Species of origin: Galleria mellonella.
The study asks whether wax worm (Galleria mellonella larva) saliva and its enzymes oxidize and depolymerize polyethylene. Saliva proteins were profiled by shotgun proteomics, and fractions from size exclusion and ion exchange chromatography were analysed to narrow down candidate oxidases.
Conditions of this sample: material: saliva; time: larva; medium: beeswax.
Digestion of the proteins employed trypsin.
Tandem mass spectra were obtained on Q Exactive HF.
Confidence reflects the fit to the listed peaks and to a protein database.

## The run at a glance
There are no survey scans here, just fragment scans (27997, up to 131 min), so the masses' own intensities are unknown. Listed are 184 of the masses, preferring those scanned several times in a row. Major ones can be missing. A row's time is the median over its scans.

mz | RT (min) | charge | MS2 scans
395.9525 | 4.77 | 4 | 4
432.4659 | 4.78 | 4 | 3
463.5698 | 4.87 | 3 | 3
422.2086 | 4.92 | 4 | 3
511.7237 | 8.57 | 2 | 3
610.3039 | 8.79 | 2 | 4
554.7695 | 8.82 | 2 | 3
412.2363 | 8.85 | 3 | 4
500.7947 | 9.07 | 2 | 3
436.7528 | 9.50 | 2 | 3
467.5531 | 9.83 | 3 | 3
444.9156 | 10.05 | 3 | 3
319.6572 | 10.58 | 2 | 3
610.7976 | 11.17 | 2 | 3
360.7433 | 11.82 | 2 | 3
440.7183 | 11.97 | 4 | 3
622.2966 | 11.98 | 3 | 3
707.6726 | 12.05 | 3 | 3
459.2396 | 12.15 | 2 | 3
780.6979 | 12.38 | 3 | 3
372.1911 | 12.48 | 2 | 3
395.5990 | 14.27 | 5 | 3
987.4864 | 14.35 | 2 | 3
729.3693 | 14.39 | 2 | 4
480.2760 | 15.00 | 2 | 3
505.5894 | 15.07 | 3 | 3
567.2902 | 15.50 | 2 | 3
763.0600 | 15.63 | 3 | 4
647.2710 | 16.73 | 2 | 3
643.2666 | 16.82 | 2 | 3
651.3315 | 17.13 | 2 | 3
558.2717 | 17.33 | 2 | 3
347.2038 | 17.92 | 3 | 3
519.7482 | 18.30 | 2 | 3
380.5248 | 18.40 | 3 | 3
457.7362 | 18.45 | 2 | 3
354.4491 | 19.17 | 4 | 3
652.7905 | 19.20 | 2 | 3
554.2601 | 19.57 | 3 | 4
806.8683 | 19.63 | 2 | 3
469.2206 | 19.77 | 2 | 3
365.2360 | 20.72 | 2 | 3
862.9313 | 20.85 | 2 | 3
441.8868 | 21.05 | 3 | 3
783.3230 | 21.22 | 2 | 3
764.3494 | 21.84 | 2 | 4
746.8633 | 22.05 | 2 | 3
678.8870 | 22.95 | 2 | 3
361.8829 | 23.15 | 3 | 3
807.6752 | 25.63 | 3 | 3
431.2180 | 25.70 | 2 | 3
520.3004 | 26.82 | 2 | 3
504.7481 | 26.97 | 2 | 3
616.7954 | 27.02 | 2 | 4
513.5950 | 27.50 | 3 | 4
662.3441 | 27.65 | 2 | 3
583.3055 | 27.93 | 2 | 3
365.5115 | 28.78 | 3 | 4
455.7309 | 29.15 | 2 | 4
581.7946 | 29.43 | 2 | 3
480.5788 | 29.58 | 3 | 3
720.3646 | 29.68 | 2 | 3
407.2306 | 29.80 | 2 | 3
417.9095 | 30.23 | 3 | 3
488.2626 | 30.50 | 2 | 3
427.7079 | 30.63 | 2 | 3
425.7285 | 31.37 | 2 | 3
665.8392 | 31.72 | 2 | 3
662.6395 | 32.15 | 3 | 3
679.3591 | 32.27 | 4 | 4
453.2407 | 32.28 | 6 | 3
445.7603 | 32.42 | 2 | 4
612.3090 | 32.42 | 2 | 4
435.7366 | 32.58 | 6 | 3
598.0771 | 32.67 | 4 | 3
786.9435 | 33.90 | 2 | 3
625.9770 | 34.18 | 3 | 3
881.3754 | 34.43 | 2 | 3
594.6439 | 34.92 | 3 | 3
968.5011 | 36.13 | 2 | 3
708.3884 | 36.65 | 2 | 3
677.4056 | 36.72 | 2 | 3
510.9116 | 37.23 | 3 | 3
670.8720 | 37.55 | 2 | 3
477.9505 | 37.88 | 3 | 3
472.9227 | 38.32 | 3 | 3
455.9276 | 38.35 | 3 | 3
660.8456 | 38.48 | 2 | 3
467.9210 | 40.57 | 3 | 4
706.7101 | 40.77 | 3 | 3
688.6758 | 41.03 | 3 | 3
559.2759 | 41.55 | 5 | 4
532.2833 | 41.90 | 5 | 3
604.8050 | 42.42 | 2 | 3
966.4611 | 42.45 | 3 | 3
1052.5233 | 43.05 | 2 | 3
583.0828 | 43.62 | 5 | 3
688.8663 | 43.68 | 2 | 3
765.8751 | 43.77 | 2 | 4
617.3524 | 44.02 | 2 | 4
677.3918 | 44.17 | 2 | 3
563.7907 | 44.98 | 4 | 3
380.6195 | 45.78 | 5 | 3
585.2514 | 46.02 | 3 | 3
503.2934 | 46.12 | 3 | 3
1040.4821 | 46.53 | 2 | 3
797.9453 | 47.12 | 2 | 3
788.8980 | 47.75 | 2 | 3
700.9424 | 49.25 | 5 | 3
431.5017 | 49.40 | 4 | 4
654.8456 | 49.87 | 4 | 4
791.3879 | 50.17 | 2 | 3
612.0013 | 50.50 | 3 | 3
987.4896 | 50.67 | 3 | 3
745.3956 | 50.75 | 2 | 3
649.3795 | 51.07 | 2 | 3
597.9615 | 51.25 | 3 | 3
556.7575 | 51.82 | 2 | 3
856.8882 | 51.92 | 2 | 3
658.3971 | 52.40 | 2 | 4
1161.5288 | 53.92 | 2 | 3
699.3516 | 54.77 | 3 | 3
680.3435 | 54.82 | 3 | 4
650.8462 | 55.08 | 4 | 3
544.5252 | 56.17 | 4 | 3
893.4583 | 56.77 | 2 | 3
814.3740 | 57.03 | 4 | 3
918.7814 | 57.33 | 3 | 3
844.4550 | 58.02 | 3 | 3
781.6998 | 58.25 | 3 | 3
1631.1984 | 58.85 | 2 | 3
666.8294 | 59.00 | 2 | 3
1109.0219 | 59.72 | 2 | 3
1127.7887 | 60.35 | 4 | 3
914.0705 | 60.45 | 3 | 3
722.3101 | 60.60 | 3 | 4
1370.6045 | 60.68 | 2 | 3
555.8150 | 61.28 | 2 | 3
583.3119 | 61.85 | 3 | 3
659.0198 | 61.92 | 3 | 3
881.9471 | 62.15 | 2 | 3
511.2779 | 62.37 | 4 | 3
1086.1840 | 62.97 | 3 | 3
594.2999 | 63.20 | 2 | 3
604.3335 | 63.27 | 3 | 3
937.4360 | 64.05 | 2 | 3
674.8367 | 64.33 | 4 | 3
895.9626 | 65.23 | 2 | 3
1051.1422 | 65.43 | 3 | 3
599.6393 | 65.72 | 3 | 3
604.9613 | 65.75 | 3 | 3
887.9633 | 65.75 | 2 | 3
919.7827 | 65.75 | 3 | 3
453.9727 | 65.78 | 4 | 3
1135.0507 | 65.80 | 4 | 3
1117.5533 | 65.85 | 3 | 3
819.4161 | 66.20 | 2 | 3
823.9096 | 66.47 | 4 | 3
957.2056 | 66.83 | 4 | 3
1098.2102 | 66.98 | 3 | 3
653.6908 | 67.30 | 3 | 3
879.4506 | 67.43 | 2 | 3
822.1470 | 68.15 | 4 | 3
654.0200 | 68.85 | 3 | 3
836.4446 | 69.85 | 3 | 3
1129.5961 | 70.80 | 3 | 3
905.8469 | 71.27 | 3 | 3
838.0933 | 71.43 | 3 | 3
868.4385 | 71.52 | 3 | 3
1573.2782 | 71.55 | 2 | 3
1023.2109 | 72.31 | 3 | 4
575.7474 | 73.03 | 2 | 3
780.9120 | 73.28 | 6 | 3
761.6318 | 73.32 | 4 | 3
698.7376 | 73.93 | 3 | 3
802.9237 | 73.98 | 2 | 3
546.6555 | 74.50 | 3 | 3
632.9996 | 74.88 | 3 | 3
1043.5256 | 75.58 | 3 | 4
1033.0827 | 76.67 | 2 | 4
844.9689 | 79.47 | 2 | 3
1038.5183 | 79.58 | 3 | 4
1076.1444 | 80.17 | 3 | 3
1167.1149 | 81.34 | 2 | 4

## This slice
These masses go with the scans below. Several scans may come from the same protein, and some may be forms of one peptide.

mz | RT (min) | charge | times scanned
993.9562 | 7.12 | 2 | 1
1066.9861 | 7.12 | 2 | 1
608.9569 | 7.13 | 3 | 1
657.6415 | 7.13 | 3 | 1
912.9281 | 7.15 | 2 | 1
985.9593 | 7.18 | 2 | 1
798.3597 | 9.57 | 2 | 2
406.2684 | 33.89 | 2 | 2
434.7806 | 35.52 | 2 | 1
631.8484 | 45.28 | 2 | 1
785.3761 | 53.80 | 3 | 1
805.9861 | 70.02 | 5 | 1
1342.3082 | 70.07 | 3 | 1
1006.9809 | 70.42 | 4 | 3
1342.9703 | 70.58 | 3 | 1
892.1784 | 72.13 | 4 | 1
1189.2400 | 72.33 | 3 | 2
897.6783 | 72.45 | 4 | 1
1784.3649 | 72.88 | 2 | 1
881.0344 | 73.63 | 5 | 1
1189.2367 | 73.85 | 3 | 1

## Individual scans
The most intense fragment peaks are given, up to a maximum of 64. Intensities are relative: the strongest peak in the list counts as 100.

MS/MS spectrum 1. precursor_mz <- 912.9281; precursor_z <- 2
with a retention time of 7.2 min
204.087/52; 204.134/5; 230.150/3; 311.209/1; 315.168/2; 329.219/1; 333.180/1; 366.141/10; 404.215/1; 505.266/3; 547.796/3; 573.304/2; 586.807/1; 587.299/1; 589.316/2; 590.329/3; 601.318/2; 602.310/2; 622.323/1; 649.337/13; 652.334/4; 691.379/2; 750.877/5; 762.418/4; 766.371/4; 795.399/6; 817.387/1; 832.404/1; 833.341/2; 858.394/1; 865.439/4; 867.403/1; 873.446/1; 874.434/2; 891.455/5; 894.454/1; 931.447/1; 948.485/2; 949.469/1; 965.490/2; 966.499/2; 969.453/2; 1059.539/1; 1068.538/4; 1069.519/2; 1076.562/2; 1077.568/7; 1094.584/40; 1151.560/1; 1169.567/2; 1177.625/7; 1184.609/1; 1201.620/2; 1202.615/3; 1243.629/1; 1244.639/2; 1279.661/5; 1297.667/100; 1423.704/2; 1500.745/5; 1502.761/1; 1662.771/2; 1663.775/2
Interpretation: TKVN(HexNAc2Hex2)FTAEGK (prob. 0.90)
Protein: Juvenile hormone binding protein (Q8ITP4)
What each peak is: 204.134 y2, 333.180 y3, 404.215 y4, 505.266 y5, 652.334 y6, 766.371 y7, 865.439 y8, 230.150 b2, 329.219 b3, 590.329 b5, 691.379 b6, 762.418 b7, 891.455 b8, 948.485 b9, 315.168 y3-H2O, 311.209 b3-H2O, 573.304 b5-NH3, 873.446 b8-H2O, 874.434 b8-NH3, 931.447 b9-NH3, 204.087 ox HexNAc, 366.141 ox HexHexNAc, 547.796 Y0 2+, 649.337 Y1 2+, 750.877 Y2 2+, 1094.584 Y0, 1297.667 Y1, 1500.745 Y2, 1662.771 Y3, 1663.775 Y3 isotope

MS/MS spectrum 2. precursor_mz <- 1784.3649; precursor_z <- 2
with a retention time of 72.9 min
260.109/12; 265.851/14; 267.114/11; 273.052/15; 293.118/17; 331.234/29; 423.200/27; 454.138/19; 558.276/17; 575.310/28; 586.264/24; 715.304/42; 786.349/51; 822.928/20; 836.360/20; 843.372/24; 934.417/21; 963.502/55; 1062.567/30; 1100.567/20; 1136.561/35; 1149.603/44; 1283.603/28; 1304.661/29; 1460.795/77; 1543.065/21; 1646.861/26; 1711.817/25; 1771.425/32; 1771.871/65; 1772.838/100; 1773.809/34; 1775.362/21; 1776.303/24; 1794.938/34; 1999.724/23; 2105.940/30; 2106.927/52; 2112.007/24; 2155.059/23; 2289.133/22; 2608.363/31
Interpretation: GVEHYEAGPETISC(cam)EIFGEPTLSVSSTLEDALK picked at isotope +2 (prob. 0.90)
Protein: Juvenile hormone binding protein (Q8ITP4)
What each peak is: 331.234 y3, 575.310 y5, 963.502 y9, 1062.567 y10, 1149.603 y11, 1460.795 y14, 1646.861 y16, 423.200 b4, 586.264 b5, 715.304 b6, 786.349 b7, 843.372 b8, 1283.603 b12, 2105.940 b19, 558.276 y5-NH3, 1304.661 y24-H2O 2+, 293.118 int(YE), 2106.927 b19 isotope

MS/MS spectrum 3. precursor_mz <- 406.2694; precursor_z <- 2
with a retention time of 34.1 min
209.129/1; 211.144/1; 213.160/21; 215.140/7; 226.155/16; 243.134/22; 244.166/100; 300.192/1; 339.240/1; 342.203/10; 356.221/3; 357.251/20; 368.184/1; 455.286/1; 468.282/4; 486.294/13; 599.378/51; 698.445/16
Interpretation: LVIELPK (prob. 0.99)
Protein: Juvenile hormone binding protein (Q8ITP4)
What each peak is: 244.166 y2, 357.251 y3, 486.294 y4, 599.378 y5, 300.192 y5 2+, 698.445 y6, 213.160 b2, 455.286 b4, 226.155 y2-H2O, 339.240 y3-H2O, 468.282 y4-H2O, 211.144 int(LP), 215.140 int(IE-CO), 243.134 int(IE), 342.203 int(VIE), 356.221 int(IEL)

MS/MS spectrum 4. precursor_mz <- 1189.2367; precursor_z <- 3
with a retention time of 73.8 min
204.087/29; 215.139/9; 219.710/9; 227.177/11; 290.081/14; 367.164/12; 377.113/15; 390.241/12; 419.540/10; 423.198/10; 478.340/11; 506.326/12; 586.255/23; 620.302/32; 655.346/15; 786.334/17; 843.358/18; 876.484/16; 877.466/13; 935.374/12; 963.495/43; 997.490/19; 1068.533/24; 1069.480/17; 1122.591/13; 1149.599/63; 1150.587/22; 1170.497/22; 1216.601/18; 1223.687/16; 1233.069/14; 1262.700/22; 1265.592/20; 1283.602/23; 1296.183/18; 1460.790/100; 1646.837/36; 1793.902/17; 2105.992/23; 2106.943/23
Interpretation: GVEHYEAGPETISC(cam)EIFGEPTLSVSSTLEDALK (prob. 0.90)
Protein: Juvenile hormone binding protein (Q8ITP4)
What each peak is: 876.484 y8, 963.495 y9, 1149.599 y11, 1262.700 y12, 1460.790 y14, 1646.837 y16, 1793.902 y17, 423.198 b4, 586.255 b5, 786.334 b7, 843.358 b8, 1069.480 b10, 1170.497 b11, 1283.602 b12, 1265.592 b12-H2O, 215.139 int(TI), 290.081 int(C(cam)E), 377.113 int(SC(cam)E)

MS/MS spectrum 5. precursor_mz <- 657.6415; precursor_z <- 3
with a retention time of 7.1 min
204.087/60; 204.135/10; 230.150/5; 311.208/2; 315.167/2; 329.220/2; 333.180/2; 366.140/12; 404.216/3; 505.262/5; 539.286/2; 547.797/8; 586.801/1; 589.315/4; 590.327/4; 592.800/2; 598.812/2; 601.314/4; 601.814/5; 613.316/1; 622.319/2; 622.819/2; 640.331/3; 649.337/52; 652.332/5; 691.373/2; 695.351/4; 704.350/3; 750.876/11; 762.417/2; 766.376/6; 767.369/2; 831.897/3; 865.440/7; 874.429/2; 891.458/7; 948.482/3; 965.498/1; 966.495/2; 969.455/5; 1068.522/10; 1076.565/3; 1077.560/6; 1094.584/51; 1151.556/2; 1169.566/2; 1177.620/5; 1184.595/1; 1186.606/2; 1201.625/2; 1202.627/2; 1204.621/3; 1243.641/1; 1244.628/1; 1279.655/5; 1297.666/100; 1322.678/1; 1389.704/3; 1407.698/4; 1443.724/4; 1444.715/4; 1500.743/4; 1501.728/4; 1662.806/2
Interpretation: TKVN(HexNAc2Hex2Fuc1)FTAEGK (prob. 0.90)
Protein: Juvenile hormone binding protein (Q8ITP4)
What each peak is: 204.135 y2, 333.180 y3, 404.216 y4, 505.262 y5, 652.332 y6, 766.376 y7, 865.440 y8, 230.150 b2, 329.220 b3, 590.327 b5, 691.373 b6, 762.417 b7, 891.458 b8, 948.482 b9, 315.167 y3-H2O, 311.208 b3-H2O, 874.429 b8-NH3, 204.087 ox HexNAc, 366.140 ox HexHexNAc, 547.797 Y0 2+, 649.337 Y1 2+, 750.876 Y2 2+, 831.897 Y3 2+, 1094.584 Y0, 1297.666 Y1, 1443.724 Y1+Fuc, 1500.743 Y2, 1662.806 Y3, 1444.715 Y1+Fuc isotope

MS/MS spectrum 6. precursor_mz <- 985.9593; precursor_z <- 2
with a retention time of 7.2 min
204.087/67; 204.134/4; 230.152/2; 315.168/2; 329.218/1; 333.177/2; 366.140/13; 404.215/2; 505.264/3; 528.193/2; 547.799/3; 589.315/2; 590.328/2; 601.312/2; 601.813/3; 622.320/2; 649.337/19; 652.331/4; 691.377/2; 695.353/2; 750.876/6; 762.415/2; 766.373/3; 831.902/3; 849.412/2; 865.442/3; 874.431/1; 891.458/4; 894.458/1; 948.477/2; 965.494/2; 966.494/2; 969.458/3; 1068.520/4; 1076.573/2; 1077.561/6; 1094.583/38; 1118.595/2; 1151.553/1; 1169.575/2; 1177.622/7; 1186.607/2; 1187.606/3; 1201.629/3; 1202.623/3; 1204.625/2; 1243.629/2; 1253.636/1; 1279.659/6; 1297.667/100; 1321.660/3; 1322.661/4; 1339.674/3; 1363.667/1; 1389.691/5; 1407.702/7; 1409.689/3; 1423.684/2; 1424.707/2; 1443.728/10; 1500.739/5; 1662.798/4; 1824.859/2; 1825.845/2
Interpretation: TKVN(HexNAc2Hex2Fuc1)FTAEGK (prob. 0.90)
Protein: Juvenile hormone binding protein (Q8ITP4)
What each peak is: 204.134 y2, 333.177 y3, 404.215 y4, 505.264 y5, 652.331 y6, 766.373 y7, 865.442 y8, 230.152 b2, 329.218 b3, 590.328 b5, 691.377 b6, 762.415 b7, 891.458 b8, 948.477 b9, 315.168 y3-H2O, 874.431 b8-NH3, 204.087 ox HexNAc, 366.140 ox HexHexNAc, 528.193 ox Hex2HexNAc, 547.799 Y0 2+, 649.337 Y1 2+, 750.876 Y2 2+, 831.902 Y3 2+, 1094.583 Y0, 1297.667 Y1, 1443.728 Y1+Fuc, 1500.739 Y2, 1662.798 Y3, 1824.859 Y4

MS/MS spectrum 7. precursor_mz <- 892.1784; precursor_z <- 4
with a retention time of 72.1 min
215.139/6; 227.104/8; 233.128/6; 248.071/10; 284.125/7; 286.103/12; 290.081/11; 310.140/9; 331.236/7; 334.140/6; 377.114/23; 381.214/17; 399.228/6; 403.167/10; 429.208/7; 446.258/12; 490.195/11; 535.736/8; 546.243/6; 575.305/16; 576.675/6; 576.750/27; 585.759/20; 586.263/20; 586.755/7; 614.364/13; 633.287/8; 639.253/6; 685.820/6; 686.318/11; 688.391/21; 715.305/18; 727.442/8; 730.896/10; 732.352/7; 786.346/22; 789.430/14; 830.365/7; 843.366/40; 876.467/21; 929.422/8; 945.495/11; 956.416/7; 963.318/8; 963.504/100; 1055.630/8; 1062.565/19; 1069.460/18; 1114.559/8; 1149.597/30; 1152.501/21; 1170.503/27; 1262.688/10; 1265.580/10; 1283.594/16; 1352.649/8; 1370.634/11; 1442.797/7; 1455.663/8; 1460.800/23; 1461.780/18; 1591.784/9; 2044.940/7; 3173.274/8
The same neutral mass as scan 4, at another charge, but 2 min earlier. The peaks in common include scan 4's b10, b11, b12, y8, y9, y11, y12 and y14.
Interpretation: GVEHYEAGPETISC(cam)EIFGEPTLSVSSTLEDALK (prob. 0.99)
Protein: Juvenile hormone binding protein (Q8ITP4)
What each peak is: 331.236 y3, 446.258 y4, 575.305 y5, 688.391 y6, 789.430 y7, 876.467 y8, 963.504 y9, 1062.565 y10, 1149.597 y11, 1262.688 y12, 1460.800 y14, 730.896 y14 2+, 586.263 b5, 715.305 b6, 786.346 b7, 843.366 b8, 1069.460 b10, 1170.503 b11, 585.759 b11 2+, 1283.594 b12, 1370.634 b13, 685.820 b13 2+, 830.365 b15 2+, 1152.501 b21 2+, 945.495 y9-H2O, 1442.797 y14-H2O, 576.750 b11-H2O 2+, 1265.580 b12-H2O, 633.287 b12-H2O 2+, 215.139 int(TI), 227.104 int(PE), 248.071 int(SC(cam)), 284.125 int(GPE), 290.081 int(C(cam)E), 334.140 int(FGE), 377.114 int(SC(cam)E), 399.228 int(PTLS), 403.167 int(C(cam)EI), 490.195 int(ISC(cam)E)

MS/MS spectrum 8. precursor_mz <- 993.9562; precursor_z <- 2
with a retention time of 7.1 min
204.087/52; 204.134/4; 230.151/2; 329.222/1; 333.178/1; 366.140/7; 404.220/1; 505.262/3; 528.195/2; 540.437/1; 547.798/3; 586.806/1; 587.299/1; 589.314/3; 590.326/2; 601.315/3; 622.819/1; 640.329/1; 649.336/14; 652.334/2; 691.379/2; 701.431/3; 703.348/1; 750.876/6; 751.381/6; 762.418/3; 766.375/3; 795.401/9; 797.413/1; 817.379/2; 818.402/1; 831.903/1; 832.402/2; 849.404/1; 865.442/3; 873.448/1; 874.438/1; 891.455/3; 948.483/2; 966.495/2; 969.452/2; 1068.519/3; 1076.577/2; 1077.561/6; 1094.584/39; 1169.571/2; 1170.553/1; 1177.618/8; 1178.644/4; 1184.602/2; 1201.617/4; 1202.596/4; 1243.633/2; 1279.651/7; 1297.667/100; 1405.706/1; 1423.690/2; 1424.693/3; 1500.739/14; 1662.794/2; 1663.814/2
Interpretation: TKVN(HexNAc2Hex3)FTAEGK (prob. 0.90)
Protein: Juvenile hormone binding protein (Q8ITP4)
What each peak is: 204.134 y2, 333.178 y3, 404.220 y4, 505.262 y5, 652.334 y6, 766.375 y7, 865.442 y8, 230.151 b2, 329.222 b3, 590.326 b5, 691.379 b6, 762.418 b7, 891.455 b8, 948.483 b9, 873.448 b8-H2O, 874.438 b8-NH3, 204.087 ox HexNAc, 366.140 ox HexHexNAc, 528.195 ox Hex2HexNAc, 547.798 Y0 2+, 649.336 Y1 2+, 750.876 Y2 2+, 831.903 Y3 2+, 1094.584 Y0, 1297.667 Y1, 1500.739 Y2, 1662.794 Y3, 751.381 Y2 2+ isotope, 832.402 Y3 2+ isotope

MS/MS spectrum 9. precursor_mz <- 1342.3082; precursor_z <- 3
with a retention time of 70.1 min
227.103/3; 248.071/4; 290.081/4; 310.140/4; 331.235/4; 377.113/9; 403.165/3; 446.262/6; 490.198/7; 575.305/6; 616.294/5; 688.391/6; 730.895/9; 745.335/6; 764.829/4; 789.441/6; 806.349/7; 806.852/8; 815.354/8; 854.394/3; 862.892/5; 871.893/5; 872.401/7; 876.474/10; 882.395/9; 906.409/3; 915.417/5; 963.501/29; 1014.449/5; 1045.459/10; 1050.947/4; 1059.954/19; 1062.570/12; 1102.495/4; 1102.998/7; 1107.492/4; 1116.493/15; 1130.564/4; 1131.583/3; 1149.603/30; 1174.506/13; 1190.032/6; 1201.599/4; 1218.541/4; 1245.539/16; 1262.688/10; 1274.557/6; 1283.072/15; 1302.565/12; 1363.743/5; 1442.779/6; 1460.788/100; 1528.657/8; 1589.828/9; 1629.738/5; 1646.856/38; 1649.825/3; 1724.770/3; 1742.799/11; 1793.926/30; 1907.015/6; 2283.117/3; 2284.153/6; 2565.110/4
Against scan 4, this peptide measures about 459.21 Da heavier. The peaks in common include scan 4's y8, y9, y11, y12, y14, y16 and y17. Shifted by that mass: that scan's b4 to 882.395 (b8 here), b5 to 1045.459 (b9 here), b7 to 1245.539 (b11 here), b8 to 1302.565 (b12 here), b12 to 1742.799 (b16 here).
Interpretation: TDDKGVEHYEAGPETISC(cam)EIFGEPTLSVSSTLEDALK (prob. 0.99)
Protein: Juvenile hormone binding protein (Q8ITP4)
What each peak is: 331.235 y3, 446.262 y4, 575.305 y5, 688.391 y6, 789.441 y7, 876.474 y8, 963.501 y9, 1062.570 y10, 1149.603 y11, 1262.688 y12, 1363.743 y13, 1460.788 y14, 730.895 y14 2+, 1589.828 y15, 1646.856 y16, 1793.926 y17, 1907.015 y18, 2283.117 y21, 616.294 b6, 745.335 b7, 882.395 b8, 1045.459 b9, 1174.506 b10, 1245.539 b11, 1302.565 b12, 1528.657 b14, 764.829 b14 2+, 815.354 b15 2+, 1742.799 b16, 871.893 b16 2+, 915.417 b17 2+, 1059.954 b19 2+, 1116.493 b20 2+, 1190.032 b21 2+, 1218.541 b22 2+, 2565.110 b23, 1283.072 b23 2+, 1131.583 y11-H2O, 1442.779 y14-H2O, 806.349 b15-H2O 2+, 806.852 b15-NH3 2+, 1724.770 b16-H2O, 862.892 b16-H2O 2+, 906.409 b17-H2O 2+, 1050.947 b19-H2O 2+, 1107.492 b20-H2O 2+, 1274.557 b23-NH3 2+, 227.103 int(PE), 248.071 int(SC(cam)), 290.081 int(C(cam)E), 377.113 int(SC(cam)E), 403.165 int(C(cam)EI), 490.198 int(ISC(cam)E), 872.401 b16 2+ isotope

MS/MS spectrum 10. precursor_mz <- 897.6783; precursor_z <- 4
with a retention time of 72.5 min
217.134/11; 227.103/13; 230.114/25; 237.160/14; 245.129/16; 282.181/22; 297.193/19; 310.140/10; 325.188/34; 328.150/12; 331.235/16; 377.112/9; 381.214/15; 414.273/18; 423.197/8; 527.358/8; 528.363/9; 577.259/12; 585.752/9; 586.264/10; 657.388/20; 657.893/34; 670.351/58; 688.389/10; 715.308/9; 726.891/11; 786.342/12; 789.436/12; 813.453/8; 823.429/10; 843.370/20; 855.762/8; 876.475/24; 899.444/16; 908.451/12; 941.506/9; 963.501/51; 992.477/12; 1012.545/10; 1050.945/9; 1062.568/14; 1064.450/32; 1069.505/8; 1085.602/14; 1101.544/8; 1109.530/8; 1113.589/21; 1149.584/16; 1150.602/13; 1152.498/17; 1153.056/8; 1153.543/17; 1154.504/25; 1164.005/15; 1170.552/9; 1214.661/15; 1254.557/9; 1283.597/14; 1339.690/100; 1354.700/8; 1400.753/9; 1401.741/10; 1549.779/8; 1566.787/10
Relative to scan 4, this peptide measures about 22.00 Da heavier. Shared peaks include scan 4's b4, b5, b7, b8, b12, y8, y9 and y11.
Interpretation: GVEHYEAGPETISC(cam)EIFGEPTLSVSSTLEDALK with a sodium ion in place of a proton (+21.982 Da); the site is not settled (prob. 0.90)
Protein: Juvenile hormone binding protein (Q8ITP4)
What each peak is: 331.235 y3, 688.389 y6, 789.436 y7, 876.475 y8, 963.501 y9, 1062.568 y10, 1149.584 y11, 908.451 y17 2+, 1109.530 y20 2+, 1153.056 y21 2+, 423.197 b4, 586.264 b5, 715.308 b6, 786.342 b7, 843.370 b8, 585.752 b11 2+, 1283.597 b12, 1064.450 b19 2+, 899.444 y17-H2O 2+, 1152.498 b11-H2O, 1154.504 b21-H2O 2+, 1254.557 b23-H2O 2+, 310.140 int(PET-H2O), 328.150 int(PET), 377.112 int(SC(cam)E)

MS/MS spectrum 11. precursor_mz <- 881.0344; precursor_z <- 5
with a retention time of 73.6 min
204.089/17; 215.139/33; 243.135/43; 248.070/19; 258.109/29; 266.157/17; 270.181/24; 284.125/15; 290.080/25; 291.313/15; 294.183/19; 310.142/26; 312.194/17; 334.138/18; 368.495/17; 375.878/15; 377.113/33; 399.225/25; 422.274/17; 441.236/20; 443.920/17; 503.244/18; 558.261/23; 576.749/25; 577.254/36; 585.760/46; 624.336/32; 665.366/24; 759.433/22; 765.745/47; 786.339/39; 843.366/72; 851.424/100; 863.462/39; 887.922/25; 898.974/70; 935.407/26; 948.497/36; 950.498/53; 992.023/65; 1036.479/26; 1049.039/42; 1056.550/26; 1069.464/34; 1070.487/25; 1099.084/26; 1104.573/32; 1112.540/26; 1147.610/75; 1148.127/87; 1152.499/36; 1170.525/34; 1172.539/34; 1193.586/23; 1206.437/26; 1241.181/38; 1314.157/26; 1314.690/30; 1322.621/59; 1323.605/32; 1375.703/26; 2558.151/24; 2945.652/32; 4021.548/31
Interpretation: GVEHYEAGPETISC(cam)EIFGEPTLSVSSTLEDALKLDSDFKK picked at isotope +2 (prob. 0.90)
Protein: Juvenile hormone binding protein (Q8ITP4)
What each peak is: 422.274 y3, 624.336 y5, 898.974 y16 2+, 948.497 y17 2+, 992.023 y18 2+, 1099.084 y20 2+, 1147.610 y21 2+, 1314.157 y24 2+, 786.339 b7, 843.366 b8, 1069.464 b10, 1170.525 b11, 585.760 b11 2+, 1152.499 b21 2+, 576.749 b11-H2O 2+, 258.109 int(EAG), 284.125 int(GPE), 294.183 int(PTL-H2O), 312.194 int(PTL), 334.138 int(FGE), 377.113 int(SC(cam)E), 399.225 int(PTLS), 441.236 int(PETI), 577.254 b11-H2O 2+ isotope

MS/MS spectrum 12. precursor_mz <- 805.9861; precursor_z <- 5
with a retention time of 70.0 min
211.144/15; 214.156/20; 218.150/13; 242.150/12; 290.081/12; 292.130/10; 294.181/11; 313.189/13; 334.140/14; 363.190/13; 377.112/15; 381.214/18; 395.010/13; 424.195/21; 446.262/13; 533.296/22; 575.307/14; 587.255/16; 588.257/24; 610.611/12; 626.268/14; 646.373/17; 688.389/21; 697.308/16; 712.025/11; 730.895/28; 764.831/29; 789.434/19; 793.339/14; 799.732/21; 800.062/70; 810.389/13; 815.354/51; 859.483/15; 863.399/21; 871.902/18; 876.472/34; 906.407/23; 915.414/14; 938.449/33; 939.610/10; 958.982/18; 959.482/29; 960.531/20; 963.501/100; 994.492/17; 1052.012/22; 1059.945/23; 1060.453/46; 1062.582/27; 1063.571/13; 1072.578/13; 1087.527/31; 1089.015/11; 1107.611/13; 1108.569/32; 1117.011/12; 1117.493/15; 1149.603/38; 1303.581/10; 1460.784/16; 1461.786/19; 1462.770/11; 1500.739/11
Interpretation: TDDKGVEHYEAGPETISC(cam)EIFGEPTLSVSSTLEDALK picked at isotope +1 (prob. 0.90)
Protein: Juvenile hormone binding protein (Q8ITP4)
What each peak is: 446.262 y4, 575.307 y5, 688.389 y6, 789.434 y7, 876.472 y8, 963.501 y9, 1062.582 y10, 1149.603 y11, 1460.784 y14, 730.895 y14 2+, 764.831 b14 2+, 815.354 b15 2+, 871.902 b16 2+, 915.414 b17 2+, 610.611 b17 3+, 1059.945 b19 2+, 906.407 b17-H2O 2+, 334.140 int(FGE), 377.112 int(SC(cam)E), 1060.453 b19 2+ isotope, 1461.786 y14 isotope

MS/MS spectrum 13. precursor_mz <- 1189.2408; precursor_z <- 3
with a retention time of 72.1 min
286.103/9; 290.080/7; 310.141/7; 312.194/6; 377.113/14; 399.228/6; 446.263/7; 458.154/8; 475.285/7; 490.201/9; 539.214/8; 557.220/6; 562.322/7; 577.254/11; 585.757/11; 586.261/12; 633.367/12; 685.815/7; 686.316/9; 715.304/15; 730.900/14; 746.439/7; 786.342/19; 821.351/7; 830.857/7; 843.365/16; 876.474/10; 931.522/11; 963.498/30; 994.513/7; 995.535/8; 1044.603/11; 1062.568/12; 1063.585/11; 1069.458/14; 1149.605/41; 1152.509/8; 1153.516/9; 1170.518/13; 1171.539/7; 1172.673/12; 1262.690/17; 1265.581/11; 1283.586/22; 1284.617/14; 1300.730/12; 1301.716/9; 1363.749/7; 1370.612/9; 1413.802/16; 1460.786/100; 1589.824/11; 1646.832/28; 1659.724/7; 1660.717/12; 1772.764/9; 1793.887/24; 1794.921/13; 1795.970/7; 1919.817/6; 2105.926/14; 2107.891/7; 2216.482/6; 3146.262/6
Same precursor as scan 4, but 2 min earlier. Shared peaks include that scan's b12, y8, y9, y11, y12, y14, y16 and y17.
Interpretation: GVEHYEAGPETISC(cam)EIFGEPTLSVSSTLEDALK (prob. 0.99)
Protein: Juvenile hormone binding protein (Q8ITP4)
What each peak is: 446.263 y4, 876.474 y8, 963.498 y9, 1062.568 y10, 1149.605 y11, 1262.690 y12, 1363.749 y13, 1460.786 y14, 730.900 y14 2+, 1589.824 y15, 1646.832 y16, 1793.887 y17, 586.261 b5, 715.304 b6, 786.342 b7, 843.365 b8, 1069.458 b10, 1170.518 b11, 585.757 b11 2+, 1283.586 b12, 1370.612 b13, 685.815 b13 2+, 1659.724 b15, 1772.764 b16, 1919.817 b17, 2105.926 b19, 1152.509 b21 2+, 1265.581 b12-H2O, 821.351 b15-H2O 2+, 290.080 int(C(cam)E), 312.194 int(PTL), 377.113 int(SC(cam)E), 686.316 b13 2+ isotope, 1660.717 b15 isotope

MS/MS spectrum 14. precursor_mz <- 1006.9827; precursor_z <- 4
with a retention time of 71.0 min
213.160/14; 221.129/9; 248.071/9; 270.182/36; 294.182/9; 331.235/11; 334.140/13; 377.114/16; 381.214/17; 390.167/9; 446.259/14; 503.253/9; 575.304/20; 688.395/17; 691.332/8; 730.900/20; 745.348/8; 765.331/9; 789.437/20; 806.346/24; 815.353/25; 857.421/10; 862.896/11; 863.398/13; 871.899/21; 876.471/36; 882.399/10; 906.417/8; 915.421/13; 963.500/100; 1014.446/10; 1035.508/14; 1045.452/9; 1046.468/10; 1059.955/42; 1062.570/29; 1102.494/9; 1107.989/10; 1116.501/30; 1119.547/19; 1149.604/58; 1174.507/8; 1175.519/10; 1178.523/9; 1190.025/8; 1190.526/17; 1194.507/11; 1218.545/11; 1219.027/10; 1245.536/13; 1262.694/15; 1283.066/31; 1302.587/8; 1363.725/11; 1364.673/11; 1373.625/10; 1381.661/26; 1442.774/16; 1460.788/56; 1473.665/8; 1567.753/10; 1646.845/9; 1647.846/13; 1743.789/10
The same neutral mass as scan 9, in a different charge state. Shared peaks include scan 9's y9, y10, y11, y12, y13, y14, y14 2+ and y16.
Interpretation: TDDKGVEHYEAGPETISC(cam)EIFGEPTLSVSSTLEDALK (prob. 0.99)
Protein: Juvenile hormone binding protein (Q8ITP4)
What each peak is: 331.235 y3, 446.259 y4, 575.304 y5, 688.395 y6, 789.437 y7, 876.471 y8, 963.500 y9, 1062.570 y10, 1149.604 y11, 1262.694 y12, 1363.725 y13, 1460.788 y14, 730.900 y14 2+, 1646.845 y16, 745.348 b7, 882.399 b8, 1045.452 b9, 1174.507 b10, 1245.536 b11, 815.353 b15 2+, 871.899 b16 2+, 915.421 b17 2+, 1059.955 b19 2+, 1116.501 b20 2+, 1190.025 b21 2+, 1218.545 b22 2+, 1283.066 b23 2+, 1442.774 y14-H2O, 1381.661 y26-H2O 2+, 806.346 b15-H2O 2+, 862.896 b16-H2O 2+, 863.398 b16-NH3 2+, 906.417 b17-H2O 2+, 1107.989 b20-NH3 2+, 1473.665 b27-NH3 2+, 248.071 int(SC(cam)), 334.140 int(FGE), 377.114 int(SC(cam)E), 1175.519 b10 isotope, 1190.526 b21 2+ isotope, 1647.846 y16 isotope

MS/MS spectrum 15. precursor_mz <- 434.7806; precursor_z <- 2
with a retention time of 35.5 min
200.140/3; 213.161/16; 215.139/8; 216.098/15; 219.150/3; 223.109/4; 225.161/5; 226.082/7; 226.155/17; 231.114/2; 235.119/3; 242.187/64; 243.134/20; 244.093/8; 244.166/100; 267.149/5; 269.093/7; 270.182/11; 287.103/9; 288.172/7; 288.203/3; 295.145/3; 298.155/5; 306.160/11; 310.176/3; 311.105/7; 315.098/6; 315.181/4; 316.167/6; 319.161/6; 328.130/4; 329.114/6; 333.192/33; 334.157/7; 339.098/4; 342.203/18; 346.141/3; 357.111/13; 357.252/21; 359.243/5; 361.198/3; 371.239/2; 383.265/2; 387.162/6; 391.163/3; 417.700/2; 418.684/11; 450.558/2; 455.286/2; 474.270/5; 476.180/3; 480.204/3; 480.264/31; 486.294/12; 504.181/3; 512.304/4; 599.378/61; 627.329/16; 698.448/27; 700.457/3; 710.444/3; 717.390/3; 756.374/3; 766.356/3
Against scan 3, the neutral mass is about 57.02 Da heavier. Shared peaks include scan 3's y2, y3, y4, y5 and y6. Shifted by that mass: scan 3's b2 to 270.182, b4 to 512.304.
Interpretation: (cam)-LVIELPK (prob. 0.85)
Protein: Juvenile hormone binding protein (Q8ITP4)
What each peak is: 244.166 y2, 357.252 y3, 486.294 y4, 599.378 y5, 698.448 y6, 270.182 b2, 383.265 b3, 512.304 b4, 226.155 y2-H2O, 242.187 a2, 213.161 int(VI), 215.139 int(IE-CO), 243.134 int(IE), 342.203 int(VIE), 455.286 int(VIEL)

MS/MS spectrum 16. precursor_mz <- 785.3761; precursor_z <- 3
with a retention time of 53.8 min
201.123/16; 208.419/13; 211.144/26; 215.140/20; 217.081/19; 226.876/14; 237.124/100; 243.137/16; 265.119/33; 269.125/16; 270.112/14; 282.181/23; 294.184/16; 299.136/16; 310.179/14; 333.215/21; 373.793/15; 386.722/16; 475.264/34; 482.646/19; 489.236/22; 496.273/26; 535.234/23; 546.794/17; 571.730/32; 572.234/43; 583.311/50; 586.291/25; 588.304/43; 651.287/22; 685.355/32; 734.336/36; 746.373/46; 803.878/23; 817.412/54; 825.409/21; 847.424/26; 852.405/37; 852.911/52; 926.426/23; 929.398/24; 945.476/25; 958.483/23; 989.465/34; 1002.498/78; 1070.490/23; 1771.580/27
Interpretation: TYTGEVTIEASAEGGAAYSYSVK (prob. 0.90)
Protein: Juvenile hormone binding protein (Q8ITP4)
What each peak is: 333.215 y3, 496.273 y4, 583.311 y5, 746.373 y6, 817.412 y7, 945.476 y9, 1002.498 y10, 852.405 y17 2+, 265.119 b2, 651.287 b6, 734.336 b7-H2O, 847.424 b8-H2O, 237.124 a2, 201.123 int(VT), 215.140 int(TI), 243.137 int(IE), 852.911 y17 2+ isotope

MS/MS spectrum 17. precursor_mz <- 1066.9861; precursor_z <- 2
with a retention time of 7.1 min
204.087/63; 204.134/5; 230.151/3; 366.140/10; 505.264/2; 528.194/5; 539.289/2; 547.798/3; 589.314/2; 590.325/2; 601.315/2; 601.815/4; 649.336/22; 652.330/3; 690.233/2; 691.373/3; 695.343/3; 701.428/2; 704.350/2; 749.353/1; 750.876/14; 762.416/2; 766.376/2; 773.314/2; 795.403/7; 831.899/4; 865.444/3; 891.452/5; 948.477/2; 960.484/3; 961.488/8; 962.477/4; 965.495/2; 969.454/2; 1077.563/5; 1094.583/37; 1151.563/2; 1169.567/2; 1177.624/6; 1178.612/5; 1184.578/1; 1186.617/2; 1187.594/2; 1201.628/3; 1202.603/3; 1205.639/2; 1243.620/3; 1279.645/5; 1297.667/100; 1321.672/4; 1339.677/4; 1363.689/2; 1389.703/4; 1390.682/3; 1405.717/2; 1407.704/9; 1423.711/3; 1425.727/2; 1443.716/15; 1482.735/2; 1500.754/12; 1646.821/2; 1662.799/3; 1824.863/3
Interpretation: TKVN(HexNAc2Hex3Fuc1)FTAEGK (prob. 0.90)
Protein: Juvenile hormone binding protein (Q8ITP4)
What each peak is: 204.134 y2, 505.264 y5, 652.330 y6, 766.376 y7, 865.444 y8, 230.151 b2, 590.325 b5, 691.373 b6, 762.416 b7, 891.452 b8, 948.477 b9, 749.353 y7-NH3, 204.087 ox HexNAc, 366.140 ox HexHexNAc, 528.194 ox Hex2HexNAc, 547.798 Y0 2+, 649.336 Y1 2+, 750.876 Y2 2+, 831.899 Y3 2+, 1094.583 Y0, 1297.667 Y1, 1443.716 Y1+Fuc, 1500.754 Y2, 1646.821 Y2+Fuc, 1662.799 Y3, 1824.863 Y4

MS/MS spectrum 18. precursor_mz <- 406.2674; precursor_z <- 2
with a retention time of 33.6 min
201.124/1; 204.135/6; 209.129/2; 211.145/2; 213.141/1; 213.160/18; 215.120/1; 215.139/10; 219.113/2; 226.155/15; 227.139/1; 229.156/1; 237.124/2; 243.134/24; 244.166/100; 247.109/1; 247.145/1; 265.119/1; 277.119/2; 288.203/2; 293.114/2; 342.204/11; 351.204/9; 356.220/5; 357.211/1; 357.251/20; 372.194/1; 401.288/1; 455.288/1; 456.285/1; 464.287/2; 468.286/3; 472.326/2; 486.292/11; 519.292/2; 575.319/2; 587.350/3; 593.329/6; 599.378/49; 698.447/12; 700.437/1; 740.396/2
The same precursor as scan 3. Shared peaks include that scan's b2, b4, y2, y3, y4, y5 and y6.
Interpretation: LVIELPK (prob. 0.90)
Protein: Juvenile hormone binding protein (Q8ITP4)
What each peak is: 244.166 y2, 357.251 y3, 486.292 y4, 599.378 y5, 698.447 y6, 213.160 b2, 455.288 b4, 226.155 y2-H2O, 227.139 y2-NH3, 468.286 y4-H2O, 211.145 int(LP), 215.139 int(IE-CO), 243.134 int(IE), 342.204 int(VIE), 356.220 int(IEL)

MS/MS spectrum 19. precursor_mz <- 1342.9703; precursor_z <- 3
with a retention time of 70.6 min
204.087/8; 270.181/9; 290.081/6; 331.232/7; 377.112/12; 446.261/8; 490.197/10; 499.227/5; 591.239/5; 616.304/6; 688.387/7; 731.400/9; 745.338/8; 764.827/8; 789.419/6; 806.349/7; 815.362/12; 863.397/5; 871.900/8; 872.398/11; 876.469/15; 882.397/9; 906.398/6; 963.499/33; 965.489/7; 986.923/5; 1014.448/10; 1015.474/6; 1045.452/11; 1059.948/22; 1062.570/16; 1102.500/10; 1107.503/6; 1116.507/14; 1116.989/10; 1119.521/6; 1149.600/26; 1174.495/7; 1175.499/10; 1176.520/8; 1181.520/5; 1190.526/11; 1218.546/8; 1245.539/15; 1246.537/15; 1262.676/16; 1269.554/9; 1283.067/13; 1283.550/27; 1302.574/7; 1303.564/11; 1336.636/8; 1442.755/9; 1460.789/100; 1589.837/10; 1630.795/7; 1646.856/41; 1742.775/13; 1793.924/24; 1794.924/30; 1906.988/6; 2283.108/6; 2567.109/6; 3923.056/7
Interpretation: TDDKGVEHYEAGPETISC(cam)EIFGEPTLSVSSTLEDALK picked at isotope +2 (prob. 0.99)
Protein: Juvenile hormone binding protein (Q8ITP4)
What each peak is: 331.232 y3, 446.261 y4, 688.387 y6, 876.469 y8, 963.499 y9, 1062.570 y10, 1149.600 y11, 1262.676 y12, 1460.789 y14, 1589.837 y15, 1646.856 y16, 1793.924 y17, 1906.988 y18, 2283.108 y21, 616.304 b6, 745.338 b7, 882.397 b8, 1045.452 b9, 1174.495 b10, 1245.539 b11, 1302.574 b12, 764.827 b14 2+, 815.362 b15 2+, 1742.775 b16, 871.900 b16 2+, 1059.948 b19 2+, 1116.507 b20 2+, 1218.546 b22 2+, 1283.067 b23 2+, 1442.755 y14-H2O, 806.349 b15-H2O 2+, 863.397 b16-NH3 2+, 906.398 b17-H2O 2+, 986.923 b18-NH3 2+, 1107.503 b20-H2O 2+, 1181.520 b21-NH3 2+, 1336.636 precursor-NH3 3+, 290.081 int(C(cam)E), 377.112 int(SC(cam)E), 490.197 int(ISC(cam)E), 872.398 b16 2+ isotope, 1175.499 b10 isotope, 1246.537 b11 isotope, 1794.924 y17 isotope

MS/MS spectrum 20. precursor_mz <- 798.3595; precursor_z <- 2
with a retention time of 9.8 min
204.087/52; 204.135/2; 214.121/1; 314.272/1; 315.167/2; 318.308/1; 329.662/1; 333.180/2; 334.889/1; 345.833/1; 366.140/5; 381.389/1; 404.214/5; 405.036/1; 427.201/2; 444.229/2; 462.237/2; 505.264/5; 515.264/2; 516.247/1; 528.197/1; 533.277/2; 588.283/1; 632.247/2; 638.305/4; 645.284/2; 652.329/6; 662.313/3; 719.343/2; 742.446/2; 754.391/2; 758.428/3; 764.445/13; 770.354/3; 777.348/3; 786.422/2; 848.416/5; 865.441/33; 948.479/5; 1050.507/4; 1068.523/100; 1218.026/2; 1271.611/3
Interpretation: VN(HexNAc2Hex2)FTAEGK (prob. 0.90)
Protein: Juvenile hormone binding protein (Q8ITP4)
What each peak is: 204.135 y2, 333.180 y3, 404.214 y4, 505.264 y5, 652.329 y6, 214.121 b2, 462.237 b4, 533.277 b5, 662.313 b6, 719.343 b7, 315.167 y3-H2O, 444.229 b4-H2O, 515.264 b5-H2O, 516.247 b5-NH3, 645.284 b6-NH3, 204.087 ox HexNAc, 366.140 ox HexHexNAc, 528.197 ox Hex2HexNAc, 865.441 Y0, 1068.523 Y1, 1271.611 Y2

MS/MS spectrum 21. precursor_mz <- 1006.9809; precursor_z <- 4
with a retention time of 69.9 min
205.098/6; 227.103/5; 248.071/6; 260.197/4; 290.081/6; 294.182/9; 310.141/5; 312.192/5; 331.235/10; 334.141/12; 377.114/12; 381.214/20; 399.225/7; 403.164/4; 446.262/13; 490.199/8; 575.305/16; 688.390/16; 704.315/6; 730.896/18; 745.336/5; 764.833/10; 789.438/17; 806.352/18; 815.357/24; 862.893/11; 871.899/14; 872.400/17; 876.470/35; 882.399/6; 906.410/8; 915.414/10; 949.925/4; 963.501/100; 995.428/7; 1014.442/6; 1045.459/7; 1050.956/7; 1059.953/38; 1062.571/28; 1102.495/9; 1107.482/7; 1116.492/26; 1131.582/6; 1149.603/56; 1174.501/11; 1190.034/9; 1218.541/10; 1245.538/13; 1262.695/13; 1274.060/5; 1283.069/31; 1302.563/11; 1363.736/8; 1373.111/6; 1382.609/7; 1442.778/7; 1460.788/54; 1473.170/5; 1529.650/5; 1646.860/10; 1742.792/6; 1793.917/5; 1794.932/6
Same precursor as scan 14. The peaks in common include that scan's y9, y10, y11, y12, y13, y14, y14 2+ and y16.
Interpretation: TDDKGVEHYEAGPETISC(cam)EIFGEPTLSVSSTLEDALK (prob. 0.99)
Protein: Juvenile hormone binding protein (Q8ITP4)
What each peak is: 260.197 y2, 331.235 y3, 446.262 y4, 575.305 y5, 688.390 y6, 789.438 y7, 876.470 y8, 963.501 y9, 1062.571 y10, 1149.603 y11, 1262.695 y12, 1363.736 y13, 1460.788 y14, 730.896 y14 2+, 1646.860 y16, 1793.917 y17, 745.336 b7, 882.399 b8, 1045.459 b9, 1174.501 b10, 1245.538 b11, 1302.563 b12, 764.833 b14 2+, 815.357 b15 2+, 1742.792 b16, 871.899 b16 2+, 915.414 b17 2+, 995.428 b18 2+, 1059.953 b19 2+, 1116.492 b20 2+, 1190.034 b21 2+, 1218.541 b22 2+, 1283.069 b23 2+, 1131.582 y11-H2O, 1442.778 y14-H2O, 806.352 b15-H2O 2+, 862.893 b16-H2O 2+, 906.410 b17-H2O 2+, 1050.956 b19-H2O 2+, 1107.482 b20-H2O 2+, 1274.060 b23-H2O 2+, 1373.111 b25-H2O 2+, 1473.170 b27-H2O 2+, 205.098 int(FG), 227.103 int(PE), 248.071 int(SC(cam)), 290.081 int(C(cam)E), 294.182 int(PTL-H2O), 312.192 int(PTL), 334.141 int(FGE), 377.114 int(SC(cam)E), 399.225 int(PTLS), 403.164 int(C(cam)EI), 490.199 int(ISC(cam)E), 872.400 b16 2+ isotope, 1794.932 y17 isotope

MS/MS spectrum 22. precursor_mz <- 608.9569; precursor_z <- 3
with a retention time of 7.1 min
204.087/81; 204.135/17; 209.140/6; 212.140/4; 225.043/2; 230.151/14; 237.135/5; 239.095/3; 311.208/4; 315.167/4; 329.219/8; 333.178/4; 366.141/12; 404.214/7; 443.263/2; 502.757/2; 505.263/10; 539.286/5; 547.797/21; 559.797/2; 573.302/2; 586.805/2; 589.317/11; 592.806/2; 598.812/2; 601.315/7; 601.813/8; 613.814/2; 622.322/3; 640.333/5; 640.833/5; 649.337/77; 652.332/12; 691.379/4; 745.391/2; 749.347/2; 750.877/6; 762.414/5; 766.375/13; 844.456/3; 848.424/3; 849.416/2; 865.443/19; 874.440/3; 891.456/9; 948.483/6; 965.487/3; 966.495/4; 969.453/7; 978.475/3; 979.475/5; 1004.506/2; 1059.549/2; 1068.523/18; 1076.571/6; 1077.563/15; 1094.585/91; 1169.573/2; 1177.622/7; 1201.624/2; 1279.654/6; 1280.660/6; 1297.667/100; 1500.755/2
Interpretation: TKVN(HexNAc2Hex2)FTAEGK (prob. 0.90)
Protein: Juvenile hormone binding protein (Q8ITP4)
What each peak is: 204.135 y2, 333.178 y3, 404.214 y4, 505.263 y5, 652.332 y6, 766.375 y7, 865.443 y8, 230.151 b2, 329.219 b3, 443.263 b4, 691.379 b6, 762.414 b7, 891.456 b8, 948.483 b9, 315.167 y3-H2O, 749.347 y7-NH3, 848.424 y8-NH3, 212.140 b2-H2O, 311.208 b3-H2O, 573.302 b5-NH3, 745.391 b7-NH3, 874.440 b8-NH3, 204.087 ox HexNAc, 366.141 ox HexHexNAc, 547.797 Y0 2+, 649.337 Y1 2+, 750.877 Y2 2+, 1094.585 Y0, 1297.667 Y1, 1500.755 Y2

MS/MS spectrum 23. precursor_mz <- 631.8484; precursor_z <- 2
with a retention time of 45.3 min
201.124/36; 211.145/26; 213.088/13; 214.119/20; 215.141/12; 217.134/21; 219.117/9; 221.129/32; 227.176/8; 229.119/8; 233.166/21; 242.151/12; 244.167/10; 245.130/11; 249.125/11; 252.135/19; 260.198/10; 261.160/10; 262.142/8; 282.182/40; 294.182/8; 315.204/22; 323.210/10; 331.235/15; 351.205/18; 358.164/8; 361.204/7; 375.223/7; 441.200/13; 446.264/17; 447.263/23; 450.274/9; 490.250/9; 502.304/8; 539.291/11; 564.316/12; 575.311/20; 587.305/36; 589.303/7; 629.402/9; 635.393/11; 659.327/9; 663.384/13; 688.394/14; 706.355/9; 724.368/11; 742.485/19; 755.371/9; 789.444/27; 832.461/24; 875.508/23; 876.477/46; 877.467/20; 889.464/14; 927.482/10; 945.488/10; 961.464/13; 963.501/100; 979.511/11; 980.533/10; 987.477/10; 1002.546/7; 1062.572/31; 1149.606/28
Relative to scan 7, this peptide measures about 2303.00 Da lighter. The peaks in common include scan 7's y3, y4, y7, y8, y9, y10 and y11.
Interpretation: LSVSSTLEDALK (prob. 0.99)
Protein: Juvenile hormone binding protein (Q8ITP4)
What each peak is: 260.198 y2, 331.235 y3, 446.264 y4, 789.444 y7, 876.477 y8, 963.501 y9, 1062.572 y10, 1149.606 y11, 201.124 b2, 575.311 b6, 688.394 b7, 945.488 y9-H2O, 282.182 b3-H2O, 358.164 int(LED)

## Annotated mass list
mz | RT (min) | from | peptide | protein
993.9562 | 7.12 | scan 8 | TKVN(HexNAc2Hex3)FTAEGK | Juvenile hormone binding protein (Q8ITP4)
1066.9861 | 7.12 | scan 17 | TKVN(HexNAc2Hex3Fuc1)FTAEGK | Juvenile hormone binding protein (Q8ITP4)
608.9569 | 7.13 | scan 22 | TKVN(HexNAc2Hex2)FTAEGK | Juvenile hormone binding protein (Q8ITP4)
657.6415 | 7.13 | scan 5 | TKVN(HexNAc2Hex2Fuc1)FTAEGK | Juvenile hormone binding protein (Q8ITP4)
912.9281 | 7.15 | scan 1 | TKVN(HexNAc2Hex2)FTAEGK | Juvenile hormone binding protein (Q8ITP4)
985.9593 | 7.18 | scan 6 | TKVN(HexNAc2Hex2Fuc1)FTAEGK | Juvenile hormone binding protein (Q8ITP4)
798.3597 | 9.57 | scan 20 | VN(HexNAc2Hex2)FTAEGK | Juvenile hormone binding protein (Q8ITP4)
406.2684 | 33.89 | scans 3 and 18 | LVIELPK | Juvenile hormone binding protein (Q8ITP4)
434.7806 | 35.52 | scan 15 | (cam)-LVIELPK | Juvenile hormone binding protein (Q8ITP4)
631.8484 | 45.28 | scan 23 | LSVSSTLEDALK | Juvenile hormone binding protein (Q8ITP4)
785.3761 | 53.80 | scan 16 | TYTGEVTIEASAEGGAAYSYSVK | Juvenile hormone binding protein (Q8ITP4)
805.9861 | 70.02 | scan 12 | TDDKGVEHYEAGPETISC(cam)EIFGEPTLSVSSTLEDALK picked at isotope +1 | Juvenile hormone binding protein (Q8ITP4)
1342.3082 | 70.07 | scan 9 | TDDKGVEHYEAGPETISC(cam)EIFGEPTLSVSSTLEDALK | Juvenile hormone binding protein (Q8ITP4)
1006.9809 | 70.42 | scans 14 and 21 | TDDKGVEHYEAGPETISC(cam)EIFGEPTLSVSSTLEDALK | Juvenile hormone binding protein (Q8ITP4)
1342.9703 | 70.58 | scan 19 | TDDKGVEHYEAGPETISC(cam)EIFGEPTLSVSSTLEDALK picked at isotope +2 | Juvenile hormone binding protein (Q8ITP4)
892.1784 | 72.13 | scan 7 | GVEHYEAGPETISC(cam)EIFGEPTLSVSSTLEDALK | Juvenile hormone binding protein (Q8ITP4)
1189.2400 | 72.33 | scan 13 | GVEHYEAGPETISC(cam)EIFGEPTLSVSSTLEDALK | Juvenile hormone binding protein (Q8ITP4)
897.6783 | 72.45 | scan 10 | GVEHYEAGPETISC(cam)EIFGEPTLSVSSTLEDALK, carrying a sodium ion in place of a proton (+21.982 Da) at an undetermined site | Juvenile hormone binding protein (Q8ITP4)
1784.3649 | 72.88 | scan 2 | GVEHYEAGPETISC(cam)EIFGEPTLSVSSTLEDALK picked at isotope +2 | Juvenile hormone binding protein (Q8ITP4)
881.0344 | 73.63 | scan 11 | GVEHYEAGPETISC(cam)EIFGEPTLSVSSTLEDALKLDSDFKK picked at isotope +2 | Juvenile hormone binding protein (Q8ITP4)
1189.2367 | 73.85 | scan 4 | GVEHYEAGPETISC(cam)EIFGEPTLSVSSTLEDALK | Juvenile hormone binding protein (Q8ITP4)

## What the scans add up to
- Scans 1, 2, 3, 4, 5, 6, 7, 8, 9, 10, 11, 12, 13, 14, 15, 16, 17, 18, 19, 20, 21, 22 and 23: 8 peptides of Juvenile hormone binding protein (Q8ITP4). These scans cover residues 111-127 and 131-197 of its 245 residues.